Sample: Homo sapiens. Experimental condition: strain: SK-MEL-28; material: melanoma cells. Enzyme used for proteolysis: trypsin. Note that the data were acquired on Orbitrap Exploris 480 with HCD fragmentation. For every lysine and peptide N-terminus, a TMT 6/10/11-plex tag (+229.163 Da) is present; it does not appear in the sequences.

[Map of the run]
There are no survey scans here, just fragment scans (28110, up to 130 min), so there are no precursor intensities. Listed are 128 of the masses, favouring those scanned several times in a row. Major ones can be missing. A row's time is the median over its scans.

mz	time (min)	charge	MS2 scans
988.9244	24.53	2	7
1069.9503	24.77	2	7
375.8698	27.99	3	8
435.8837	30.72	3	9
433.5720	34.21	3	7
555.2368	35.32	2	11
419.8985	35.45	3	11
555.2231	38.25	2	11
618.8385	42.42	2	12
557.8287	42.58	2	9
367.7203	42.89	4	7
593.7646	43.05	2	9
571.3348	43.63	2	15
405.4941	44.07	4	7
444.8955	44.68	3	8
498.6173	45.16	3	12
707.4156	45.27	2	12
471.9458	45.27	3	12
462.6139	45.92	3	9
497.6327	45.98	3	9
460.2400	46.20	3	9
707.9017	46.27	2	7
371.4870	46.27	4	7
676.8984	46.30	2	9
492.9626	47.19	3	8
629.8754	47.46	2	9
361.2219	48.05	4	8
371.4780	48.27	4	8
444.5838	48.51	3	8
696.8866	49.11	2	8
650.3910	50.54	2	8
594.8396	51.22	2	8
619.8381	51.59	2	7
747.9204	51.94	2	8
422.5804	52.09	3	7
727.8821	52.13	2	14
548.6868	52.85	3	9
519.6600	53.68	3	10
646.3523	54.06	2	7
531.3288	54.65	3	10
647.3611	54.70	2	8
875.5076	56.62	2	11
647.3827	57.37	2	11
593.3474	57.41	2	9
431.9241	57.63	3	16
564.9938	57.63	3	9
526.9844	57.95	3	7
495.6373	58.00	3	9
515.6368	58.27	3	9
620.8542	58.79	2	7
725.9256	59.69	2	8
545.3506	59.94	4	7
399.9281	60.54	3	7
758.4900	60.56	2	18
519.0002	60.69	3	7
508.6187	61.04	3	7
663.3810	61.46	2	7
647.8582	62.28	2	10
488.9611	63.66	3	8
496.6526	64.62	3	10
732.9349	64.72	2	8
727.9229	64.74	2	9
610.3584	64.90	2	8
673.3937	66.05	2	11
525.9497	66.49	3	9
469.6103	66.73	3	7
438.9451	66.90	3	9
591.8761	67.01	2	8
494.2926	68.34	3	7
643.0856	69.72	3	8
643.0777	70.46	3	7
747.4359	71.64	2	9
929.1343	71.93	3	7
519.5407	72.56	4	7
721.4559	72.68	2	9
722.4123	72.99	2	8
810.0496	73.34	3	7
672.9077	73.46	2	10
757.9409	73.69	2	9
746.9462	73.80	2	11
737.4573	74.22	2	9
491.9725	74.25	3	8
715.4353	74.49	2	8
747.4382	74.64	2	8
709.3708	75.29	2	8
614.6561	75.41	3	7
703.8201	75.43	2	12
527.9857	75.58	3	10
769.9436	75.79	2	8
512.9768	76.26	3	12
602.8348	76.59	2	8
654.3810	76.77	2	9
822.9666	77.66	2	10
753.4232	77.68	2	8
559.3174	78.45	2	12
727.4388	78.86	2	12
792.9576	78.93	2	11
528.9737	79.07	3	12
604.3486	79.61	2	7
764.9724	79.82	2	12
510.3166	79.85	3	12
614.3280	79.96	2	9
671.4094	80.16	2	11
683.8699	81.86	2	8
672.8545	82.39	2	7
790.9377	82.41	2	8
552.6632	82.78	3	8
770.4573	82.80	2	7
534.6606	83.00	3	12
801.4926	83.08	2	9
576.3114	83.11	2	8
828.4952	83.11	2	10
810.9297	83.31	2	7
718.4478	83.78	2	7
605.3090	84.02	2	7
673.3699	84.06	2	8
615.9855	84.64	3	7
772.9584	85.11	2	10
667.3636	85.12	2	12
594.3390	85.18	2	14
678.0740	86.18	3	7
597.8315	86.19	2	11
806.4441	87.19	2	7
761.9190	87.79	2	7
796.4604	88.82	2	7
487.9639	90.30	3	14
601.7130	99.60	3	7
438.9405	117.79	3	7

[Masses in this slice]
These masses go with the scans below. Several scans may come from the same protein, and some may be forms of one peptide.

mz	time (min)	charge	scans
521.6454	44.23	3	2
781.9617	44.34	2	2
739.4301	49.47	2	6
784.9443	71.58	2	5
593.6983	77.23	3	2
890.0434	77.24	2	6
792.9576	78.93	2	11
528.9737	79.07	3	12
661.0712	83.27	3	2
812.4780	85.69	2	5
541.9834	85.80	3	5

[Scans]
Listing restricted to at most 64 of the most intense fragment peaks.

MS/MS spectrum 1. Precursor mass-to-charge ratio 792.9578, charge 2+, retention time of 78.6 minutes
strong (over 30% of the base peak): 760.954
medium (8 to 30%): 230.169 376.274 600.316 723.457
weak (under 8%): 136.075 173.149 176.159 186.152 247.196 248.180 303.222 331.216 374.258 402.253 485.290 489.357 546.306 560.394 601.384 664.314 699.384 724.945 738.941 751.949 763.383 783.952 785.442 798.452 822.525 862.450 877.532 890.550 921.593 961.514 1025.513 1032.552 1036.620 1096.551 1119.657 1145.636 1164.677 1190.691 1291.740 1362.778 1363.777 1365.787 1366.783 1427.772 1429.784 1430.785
Likeliest peptide: TAM(ox)DVVYALK
Match confidence: 99%
Source protein: Histone H4 (H4C1, P62805)
Marked peaks:
136.075: Imm-Y
230.169: intact tag
303.222: a1
331.216: b1
374.258: a2
376.274: y1
402.253: b2
485.290: b3-CH4SO
489.357: y2
560.394: y3
600.316: b4-CH4SO
664.314: b4
699.384: b5-CH4SO
723.457: y4
760.954: prec-CH4SO++
763.383: b5
783.952: prec-H2O++
798.452: b6-CH4SO
822.525: y5
862.450: b6
921.593: y6
961.514: b7-CH4SO
1025.513: b7
1032.552: b8-CH4SO
1036.620: y7
1096.551: b8
1119.657: y8-CH4SO
1145.636: b9-CH4SO
1190.691: y9-CH4SO

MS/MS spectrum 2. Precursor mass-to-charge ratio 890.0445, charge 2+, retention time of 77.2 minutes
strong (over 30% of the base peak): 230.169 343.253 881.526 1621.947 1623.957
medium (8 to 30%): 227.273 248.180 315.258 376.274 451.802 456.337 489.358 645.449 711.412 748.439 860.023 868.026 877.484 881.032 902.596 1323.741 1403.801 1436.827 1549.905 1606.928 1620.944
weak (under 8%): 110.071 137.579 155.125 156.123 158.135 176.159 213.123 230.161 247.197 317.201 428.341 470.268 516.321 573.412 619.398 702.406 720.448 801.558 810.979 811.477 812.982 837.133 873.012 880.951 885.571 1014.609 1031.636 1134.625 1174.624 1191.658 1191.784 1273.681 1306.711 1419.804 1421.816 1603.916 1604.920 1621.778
Likeliest peptide: LIYEETRGVLK
Match confidence: 99%
Source protein: Histone H4 (H4C1, P62805)
Marked peaks:
230.169: intact tag
315.258: a1
343.253: b1
376.274: y1
428.341: a2
451.802: y6++
456.337: b2
489.358: y2
516.321: y7++
619.398: b3
645.449: y4
702.406: b10++
720.448: a4
748.439: b4
877.484: b5
881.032: prec-H2O++
881.526: prec-NH3++
885.571: y6-NH3
902.596: y6
1014.609: y7-NH3
1031.636: y7
1134.625: b7
1174.624: b8-NH3
1191.658: b8
1306.711: y9-NH3
1323.741: y9
1403.801: b10
1419.804: y10-NH3
1436.827: y10

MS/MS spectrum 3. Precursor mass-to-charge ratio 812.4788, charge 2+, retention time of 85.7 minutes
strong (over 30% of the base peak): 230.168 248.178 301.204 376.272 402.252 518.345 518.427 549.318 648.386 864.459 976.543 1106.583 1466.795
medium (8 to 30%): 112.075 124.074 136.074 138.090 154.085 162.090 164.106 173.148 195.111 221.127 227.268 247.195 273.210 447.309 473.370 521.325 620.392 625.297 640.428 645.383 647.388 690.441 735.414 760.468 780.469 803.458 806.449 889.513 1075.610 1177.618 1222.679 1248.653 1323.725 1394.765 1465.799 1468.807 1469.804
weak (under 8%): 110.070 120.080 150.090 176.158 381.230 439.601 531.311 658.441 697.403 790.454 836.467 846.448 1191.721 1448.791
Likeliest peptide: ATFVSELEAAK
Match confidence: 99%
Source protein: Transcriptional adapter 1 (TADA1, Q96BN2)
Marked peaks:
120.080: Imm-F
230.168: intact tag
273.210: a1
301.204: b1
376.272: y1
402.252: b2
447.309: y2
518.345: y3
521.325: a3
531.311: b3-H2O
549.318: b3
620.392: a4
647.388: y4
648.386: b4
735.414: b5
760.468: y5
803.458: prec-H2O++
836.467: a6
846.448: b6-H2O
864.459: b6
889.513: y6
976.543: y7
1075.610: y8
1106.583: b8
1177.618: b9
1222.679: y9
1248.653: b10
1323.725: y10

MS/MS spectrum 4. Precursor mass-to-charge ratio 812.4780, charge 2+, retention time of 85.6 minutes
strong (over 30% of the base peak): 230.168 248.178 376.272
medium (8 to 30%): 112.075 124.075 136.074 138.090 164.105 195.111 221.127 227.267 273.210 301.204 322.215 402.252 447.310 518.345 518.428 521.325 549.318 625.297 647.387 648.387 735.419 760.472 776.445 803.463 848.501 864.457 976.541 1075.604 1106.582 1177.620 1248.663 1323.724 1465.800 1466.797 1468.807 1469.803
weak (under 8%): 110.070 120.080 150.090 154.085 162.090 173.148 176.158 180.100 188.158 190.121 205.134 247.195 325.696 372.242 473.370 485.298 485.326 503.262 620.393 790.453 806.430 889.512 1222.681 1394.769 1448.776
Same precursor as scan 3 and at about the same time. Recurring here: scan 3's y3, y4, y5, y6, y7, y8, y9 and y10.
Likeliest peptide: ATFVSELEAAK
Match confidence: 99%
Source protein: Transcriptional adapter 1 (TADA1, Q96BN2)
Marked peaks:
120.080: Imm-F
230.168: intact tag
273.210: a1
301.204: b1
376.272: y1
402.252: b2
447.310: y2
518.345: y3
521.325: a3
549.318: b3
620.393: a4
647.387: y4
648.387: b4
735.419: b5
760.472: y5
803.463: prec-H2O++
864.457: b6
889.512: y6
976.541: y7
1075.604: y8
1106.582: b8
1177.620: b9
1222.681: y9
1248.663: b10
1323.724: y10

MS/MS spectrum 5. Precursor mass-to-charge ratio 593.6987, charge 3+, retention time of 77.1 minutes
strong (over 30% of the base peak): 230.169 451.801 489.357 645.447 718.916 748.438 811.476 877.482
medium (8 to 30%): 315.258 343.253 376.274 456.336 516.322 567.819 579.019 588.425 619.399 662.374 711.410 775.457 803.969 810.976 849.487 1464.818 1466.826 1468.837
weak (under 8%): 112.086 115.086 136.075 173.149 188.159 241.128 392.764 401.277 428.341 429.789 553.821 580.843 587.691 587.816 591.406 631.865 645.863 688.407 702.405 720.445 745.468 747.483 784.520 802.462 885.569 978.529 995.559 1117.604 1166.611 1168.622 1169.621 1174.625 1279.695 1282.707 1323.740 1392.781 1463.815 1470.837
Same neutral mass as scan 2, in a different charge state and at about the same time. The peaks in common include scan 2's b5, b10++, y1, y2, y4, y6++, y7++ and y9.
Likeliest peptide: LIYEETRGVLK
Match confidence: 99%
Source protein: Histone H4 (H4C1, P62805)
Marked peaks:
112.086: Imm-R-NH3
136.075: Imm-Y
230.169: intact tag
315.258: a1
343.253: b1
376.274: y1
392.764: y5-NH3++
401.277: y5++
428.341: a2
451.801: y6++
456.336: b2
489.357: y2
516.322: y7++
567.819: b7++
580.843: y8++
587.691: prec-H2O+++
587.816: b8-NH3++
588.425: y3
591.406: a3
619.399: b3
645.447: y4
645.863: b9++
662.374: y9++
702.405: b10++
718.916: y10++
720.445: a4
748.438: b4
784.520: y5-NH3
849.487: a5
877.482: b5
885.569: y6-NH3
978.529: b6
1117.604: b7-NH3
1174.625: b8-NH3
1323.740: y9

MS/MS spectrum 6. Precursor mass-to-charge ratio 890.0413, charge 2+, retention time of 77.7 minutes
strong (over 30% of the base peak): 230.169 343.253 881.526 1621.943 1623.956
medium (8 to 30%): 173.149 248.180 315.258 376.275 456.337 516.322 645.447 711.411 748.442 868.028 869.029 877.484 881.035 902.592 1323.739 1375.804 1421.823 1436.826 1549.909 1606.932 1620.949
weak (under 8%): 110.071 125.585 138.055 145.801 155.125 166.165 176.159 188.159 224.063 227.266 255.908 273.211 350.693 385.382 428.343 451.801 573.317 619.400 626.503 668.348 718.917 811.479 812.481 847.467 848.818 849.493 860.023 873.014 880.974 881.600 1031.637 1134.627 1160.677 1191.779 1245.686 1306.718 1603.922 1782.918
The same neutral mass as scan 5, in a different charge state. Shared peaks include that scan's b4, b5, y1, y4, y6++, y7++, y9 and y10++.
Likeliest peptide: LIYEETRGVLK
Match confidence: 99%
Source protein: Histone H4 (H4C1, P62805)
Marked peaks:
230.169: intact tag
315.258: a1
343.253: b1
376.275: y1
428.343: a2
451.801: y6++
456.337: b2
516.322: y7++
619.400: b3
645.447: y4
718.917: y10++
748.442: b4
849.493: a5
877.484: b5
881.035: prec-H2O++
881.526: prec-NH3++
902.592: y6
1031.637: y7
1134.627: b7
1160.677: y8
1306.718: y9-NH3
1323.739: y9
1436.826: y10

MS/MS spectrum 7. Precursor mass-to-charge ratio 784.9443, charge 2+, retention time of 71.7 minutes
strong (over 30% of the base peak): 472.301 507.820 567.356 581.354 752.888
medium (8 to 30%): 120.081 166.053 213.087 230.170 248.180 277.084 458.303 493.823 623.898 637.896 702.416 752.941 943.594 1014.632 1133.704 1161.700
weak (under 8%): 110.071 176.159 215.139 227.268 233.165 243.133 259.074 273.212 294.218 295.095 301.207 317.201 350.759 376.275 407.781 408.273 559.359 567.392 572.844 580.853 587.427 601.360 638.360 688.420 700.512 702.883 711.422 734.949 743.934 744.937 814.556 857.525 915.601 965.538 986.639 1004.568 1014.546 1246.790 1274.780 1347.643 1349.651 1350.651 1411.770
Likeliest peptide: no confident match

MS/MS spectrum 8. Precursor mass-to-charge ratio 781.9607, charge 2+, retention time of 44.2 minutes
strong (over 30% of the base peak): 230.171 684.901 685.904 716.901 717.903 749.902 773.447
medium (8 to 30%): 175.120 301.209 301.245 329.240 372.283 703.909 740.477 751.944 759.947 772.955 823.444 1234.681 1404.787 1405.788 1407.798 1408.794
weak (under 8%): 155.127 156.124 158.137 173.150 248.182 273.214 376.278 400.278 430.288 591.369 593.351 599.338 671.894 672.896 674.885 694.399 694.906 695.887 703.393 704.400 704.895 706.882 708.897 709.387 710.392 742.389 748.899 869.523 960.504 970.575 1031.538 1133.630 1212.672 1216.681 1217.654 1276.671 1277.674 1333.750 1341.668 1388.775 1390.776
Likeliest peptide: VTYTEHAKR
Match confidence: 99%
Source protein: Histone H4 (H4C1, P62805)
Marked peaks:
175.120: y1
230.171: intact tag
301.245: a1
329.240: b1
430.288: b2
593.351: b3
685.904: b8-H2O++
694.399: b4
694.906: b8++
740.477: y4
772.955: prec-H2O++
773.447: prec-NH3++
823.444: b5
869.523: y5
960.504: b6
970.575: y6
1031.538: b7
1133.630: y7
1216.681: y8-H2O
1217.654: y8-NH3
1234.681: y8

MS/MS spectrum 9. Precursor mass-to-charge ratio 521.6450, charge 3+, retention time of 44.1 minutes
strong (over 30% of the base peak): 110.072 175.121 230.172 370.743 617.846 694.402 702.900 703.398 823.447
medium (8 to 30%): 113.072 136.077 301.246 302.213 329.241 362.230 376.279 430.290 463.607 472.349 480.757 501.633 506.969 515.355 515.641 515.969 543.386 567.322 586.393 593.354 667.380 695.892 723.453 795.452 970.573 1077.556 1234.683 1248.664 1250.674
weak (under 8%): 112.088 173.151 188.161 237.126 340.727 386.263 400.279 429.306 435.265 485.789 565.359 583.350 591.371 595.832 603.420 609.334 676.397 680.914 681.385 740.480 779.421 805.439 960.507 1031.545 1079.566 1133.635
Same neutral mass as scan 8, in a different charge state and at about the same time. Recurring here: that scan's b5, b6, b7, y1, y4, y6, y7 and y8.
Likeliest peptide: VTYTEHAKR
Match confidence: 99%
Source protein: Histone H4 (H4C1, P62805)
Marked peaks:
110.072: Imm-H
112.088: Imm-R-NH3
136.077: Imm-Y
175.121: y1
230.172: intact tag
301.246: a1
302.213: y3++
329.241: b1
362.230: y4-NH3++
370.743: y4++
429.306: AK internal
430.290: b2
435.265: y5++
480.757: b6++
485.789: y6++
515.355: y2-NH3
515.641: prec-H2O+++
515.969: prec-NH3+++
565.359: a3
567.322: y7++
586.393: y3-NH3
593.354: b3
603.420: y3
609.334: y8-NH3++
617.846: y8++
676.397: b4-H2O
694.402: b4
723.453: y4-NH3
740.480: y4
795.452: a5
805.439: b5-H2O
823.447: b5
960.507: b6
970.573: y6
1031.545: b7
1133.635: y7
1234.683: y8

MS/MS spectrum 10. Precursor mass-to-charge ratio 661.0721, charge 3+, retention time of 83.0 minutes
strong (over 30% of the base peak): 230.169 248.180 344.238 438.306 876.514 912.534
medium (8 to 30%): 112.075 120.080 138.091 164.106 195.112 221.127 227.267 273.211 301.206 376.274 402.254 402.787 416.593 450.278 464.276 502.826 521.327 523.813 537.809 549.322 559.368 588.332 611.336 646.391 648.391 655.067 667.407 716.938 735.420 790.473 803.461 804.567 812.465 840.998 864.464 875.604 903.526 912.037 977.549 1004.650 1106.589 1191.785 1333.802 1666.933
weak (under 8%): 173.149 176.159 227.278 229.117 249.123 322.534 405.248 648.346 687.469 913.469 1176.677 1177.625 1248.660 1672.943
Against scan 3, this peptide measures about 357.25 Da heavier. Shared peaks include that scan's b3, b4, b5, b6, b8, b9, b10 and y1. Shifted by that mass: scan 3's y2 to 804.567 (y3 here), y3 to 875.604 (y4 here), y4 to 1004.650 (y5 here), y7 to 1333.802 (y8 here).
Likeliest peptide: ATFVSELEAAKK
Match confidence: 99%
Source protein: Transcriptional adapter 1 (TADA1, Q96BN2)
Marked peaks:
120.080: Imm-F
221.127: TF-CO internal
230.169: intact tag
249.123: TF internal
273.211: a1
301.206: b1
376.274: y1
402.254: b2
402.787: y3++
438.306: y4++
502.826: y5++
521.327: a3
549.322: b3
559.368: y6++
648.391: b4
655.067: prec-H2O+++
667.407: y8++
716.938: y9++
735.420: b5
790.473: y10++
803.461: b11++
804.567: y3
840.998: y11++
864.464: b6
875.604: y4
977.549: b7
1004.650: y5
1106.589: b8
1177.625: b9
1248.660: b10
1333.802: y8

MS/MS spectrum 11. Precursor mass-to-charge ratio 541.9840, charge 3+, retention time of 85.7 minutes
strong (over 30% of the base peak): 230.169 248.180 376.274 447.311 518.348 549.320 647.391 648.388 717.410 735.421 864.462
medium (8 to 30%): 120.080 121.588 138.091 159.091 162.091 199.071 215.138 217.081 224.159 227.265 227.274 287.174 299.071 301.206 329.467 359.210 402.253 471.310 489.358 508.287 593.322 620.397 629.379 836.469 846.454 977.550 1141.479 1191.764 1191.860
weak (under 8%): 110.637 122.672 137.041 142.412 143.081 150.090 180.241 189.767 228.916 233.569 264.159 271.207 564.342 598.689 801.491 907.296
The same neutral mass as scan 4, in a different charge state and at about the same time. Shared peaks include scan 4's b3, b4, b5, b6, y1, y2, y3 and y4.
Likeliest peptide: ATFVSELEAAK
Match confidence: 99%
Source protein: Transcriptional adapter 1 (TADA1, Q96BN2)
Marked peaks:
120.080: Imm-F
143.081: AA internal
199.071: SE-H2O internal
217.081: SE internal
224.159: y2++
230.169: intact tag
301.206: b1
359.210: y8+++
376.274: y1
402.253: b2
447.311: y2
518.348: y3
549.320: b3
620.397: a4
629.379: y4-H2O
647.391: y4
648.388: b4
717.410: b5-H2O
735.421: b5
836.469: a6
846.454: b6-H2O
864.462: b6
977.550: b7

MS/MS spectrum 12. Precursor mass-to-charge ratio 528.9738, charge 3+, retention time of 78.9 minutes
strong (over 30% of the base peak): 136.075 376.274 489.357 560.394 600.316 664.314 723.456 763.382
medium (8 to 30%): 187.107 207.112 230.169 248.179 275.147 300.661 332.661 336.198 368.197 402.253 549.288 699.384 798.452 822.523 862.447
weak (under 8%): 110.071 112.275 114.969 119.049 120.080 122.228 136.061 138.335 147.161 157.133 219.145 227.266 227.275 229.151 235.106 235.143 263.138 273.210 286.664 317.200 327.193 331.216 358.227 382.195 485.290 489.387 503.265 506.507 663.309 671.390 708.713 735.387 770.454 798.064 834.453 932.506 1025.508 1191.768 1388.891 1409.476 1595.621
Same neutral mass as scan 1, in a different charge state and at about the same time. Shared peaks include that scan's b5, b6, b7, y1, y2, y3, y4 and y5.
Likeliest peptide: TAM(ox)DVVYALK
Match confidence: 99%
Source protein: Histone H4 (H4C1, P62805)
Marked peaks:
136.075: Imm-Y
207.112: YA-CO internal
230.169: intact tag
235.106: YA internal
235.143: VY-CO internal
263.138: VY internal
331.216: b1
376.274: y1
402.253: b2
485.290: b3-CH4SO
489.357: y2
549.288: b3
560.394: y3
600.316: b4-CH4SO
664.314: b4
699.384: b5-CH4SO
723.456: y4
735.387: a5
763.382: b5
798.452: b6-CH4SO
822.523: y5
834.453: a6
862.447: b6
1025.508: b7

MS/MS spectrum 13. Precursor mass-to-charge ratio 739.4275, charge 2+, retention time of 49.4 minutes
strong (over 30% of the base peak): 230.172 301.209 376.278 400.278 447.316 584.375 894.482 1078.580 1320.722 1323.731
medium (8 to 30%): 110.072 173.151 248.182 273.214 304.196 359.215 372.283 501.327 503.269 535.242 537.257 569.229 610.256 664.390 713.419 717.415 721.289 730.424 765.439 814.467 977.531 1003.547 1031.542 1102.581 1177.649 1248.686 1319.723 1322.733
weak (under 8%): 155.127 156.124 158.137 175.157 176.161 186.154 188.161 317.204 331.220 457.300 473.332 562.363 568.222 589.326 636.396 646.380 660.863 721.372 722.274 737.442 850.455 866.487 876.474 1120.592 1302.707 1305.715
Likeliest peptide: AVTYTEHAK
Match confidence: 99%
Source protein: Histone H4 (H4C1, P62805)
Marked peaks:
110.072: Imm-H
230.172: intact tag
273.214: a1
301.209: b1
372.283: a2
376.278: y1
400.278: b2
447.316: y2
473.332: a3
501.327: b3
584.375: y3
589.326: y8++
636.396: a4
646.380: b4-H2O
664.390: b4
713.419: y4
730.424: prec-H2O++
737.442: a5
765.439: b5
814.467: y5
866.487: a6
876.474: b6-H2O
894.482: b6
977.531: y6
1003.547: a7
1031.542: b7
1078.580: y7
1102.581: b8
1177.649: y8

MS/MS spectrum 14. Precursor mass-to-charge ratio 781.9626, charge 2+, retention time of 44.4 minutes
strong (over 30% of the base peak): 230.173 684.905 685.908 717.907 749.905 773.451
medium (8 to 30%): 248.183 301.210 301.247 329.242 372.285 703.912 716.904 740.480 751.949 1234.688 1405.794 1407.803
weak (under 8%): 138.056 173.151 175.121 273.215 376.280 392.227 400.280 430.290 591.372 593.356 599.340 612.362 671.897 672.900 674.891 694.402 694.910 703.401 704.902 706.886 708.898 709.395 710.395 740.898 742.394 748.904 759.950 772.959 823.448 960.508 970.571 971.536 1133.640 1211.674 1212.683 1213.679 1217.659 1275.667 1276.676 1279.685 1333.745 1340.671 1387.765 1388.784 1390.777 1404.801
The same neutral mass as scan 9, in a different charge state and at about the same time. The peaks in common include scan 9's b4, b5, b6, y1, y4, y6, y7 and y8.
Likeliest peptide: VTYTEHAKR
Match confidence: 99%
Source protein: Histone H4 (H4C1, P62805)
Marked peaks:
175.121: y1
230.173: intact tag
301.247: a1
329.242: b1
430.290: b2
593.356: b3
685.908: b8-H2O++
694.402: b4
694.910: b8++
740.480: y4
772.959: prec-H2O++
773.451: prec-NH3++
823.448: b5
960.508: b6
970.571: y6
1133.640: y7
1217.659: y8-NH3
1234.688: y8

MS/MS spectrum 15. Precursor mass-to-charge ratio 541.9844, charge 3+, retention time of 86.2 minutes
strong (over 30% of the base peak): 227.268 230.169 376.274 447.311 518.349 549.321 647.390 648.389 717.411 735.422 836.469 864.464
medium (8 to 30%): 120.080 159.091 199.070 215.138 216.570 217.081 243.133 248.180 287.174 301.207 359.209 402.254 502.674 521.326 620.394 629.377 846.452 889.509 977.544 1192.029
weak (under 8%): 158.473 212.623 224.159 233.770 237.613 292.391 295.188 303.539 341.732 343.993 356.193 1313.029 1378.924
Same precursor as scan 11 and at about the same time. The peaks in common include that scan's b6, b7, y1, y2, y2++, y3, y4 and y8+++.
Likeliest peptide: ATFVSELEAAK
Match confidence: 99%
Source protein: Transcriptional adapter 1 (TADA1, Q96BN2)
Marked peaks:
120.080: Imm-F
199.070: SE-H2O internal
215.138: EL-CO internal
217.081: SE internal
224.159: y2++
230.169: intact tag
243.133: EL internal
301.207: b1
359.209: y8+++
376.274: y1
402.254: b2
447.311: y2
518.349: y3
521.326: a3
549.321: b3
620.394: a4
629.377: y4-H2O
647.390: y4
648.389: b4
717.411: b5-H2O
735.422: b5
836.469: a6
846.452: b6-H2O
864.464: b6
889.509: y6
977.544: b7

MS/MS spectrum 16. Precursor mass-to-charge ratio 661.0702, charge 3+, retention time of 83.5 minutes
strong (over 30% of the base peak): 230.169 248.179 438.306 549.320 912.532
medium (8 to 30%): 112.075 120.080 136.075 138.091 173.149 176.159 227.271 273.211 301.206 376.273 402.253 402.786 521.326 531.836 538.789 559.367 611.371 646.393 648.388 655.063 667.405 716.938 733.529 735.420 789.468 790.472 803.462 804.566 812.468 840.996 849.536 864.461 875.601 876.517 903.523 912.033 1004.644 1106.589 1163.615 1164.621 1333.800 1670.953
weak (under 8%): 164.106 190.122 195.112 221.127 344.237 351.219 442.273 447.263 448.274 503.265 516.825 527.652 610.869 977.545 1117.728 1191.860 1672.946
The same precursor as scan 10. The peaks in common include that scan's y4++, y5, y6++, y8, y8++, y9++, y10++ and y11++.
Likeliest peptide: ATFVSELEAAKK
Match confidence: 99%
Source protein: Transcriptional adapter 1 (TADA1, Q96BN2)
Marked peaks:
120.080: Imm-F
230.169: intact tag
273.211: a1
301.206: b1
376.273: y1
402.253: b2
402.786: y3++
438.306: y4++
521.326: a3
549.320: b3
559.367: y6++
648.388: b4
655.063: prec-H2O+++
667.405: y8++
716.938: y9++
733.529: y2
735.420: b5
790.472: y10++
803.462: b11++
804.566: y3
840.996: y11++
864.461: b6
875.601: y4
977.545: b7
1004.644: y5
1106.589: b8
1117.728: y6
1333.800: y8

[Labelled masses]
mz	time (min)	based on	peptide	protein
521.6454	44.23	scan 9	VTYTEHAKR	H4C1
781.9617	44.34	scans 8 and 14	VTYTEHAKR	H4C1
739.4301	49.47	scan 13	AVTYTEHAK	H4C1
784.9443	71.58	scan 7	unassigned	-
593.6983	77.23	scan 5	LIYEETRGVLK	H4C1
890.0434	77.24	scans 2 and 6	LIYEETRGVLK	H4C1
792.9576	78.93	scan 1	TAM(ox)DVVYALK	H4C1
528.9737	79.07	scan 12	TAM(ox)DVVYALK	H4C1
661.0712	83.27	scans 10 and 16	ATFVSELEAAKK	TADA1
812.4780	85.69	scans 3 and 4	ATFVSELEAAK	TADA1
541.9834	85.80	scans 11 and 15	ATFVSELEAAK	TADA1

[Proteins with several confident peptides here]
- Scans 1, 2, 5, 6, 8, 9, 12, 13 and 14: 4 peptides of Histone H4 (H4C1, P62805). These scans cover residues 50-60, 70-79 and 83-92 of its 103 residues.
- Scans 3, 4, 10, 11, 15 and 16: 2 peptides of Transcriptional adapter 1 (TADA1, Q96BN2). These scans cover residues 2-13 of its 335 residues.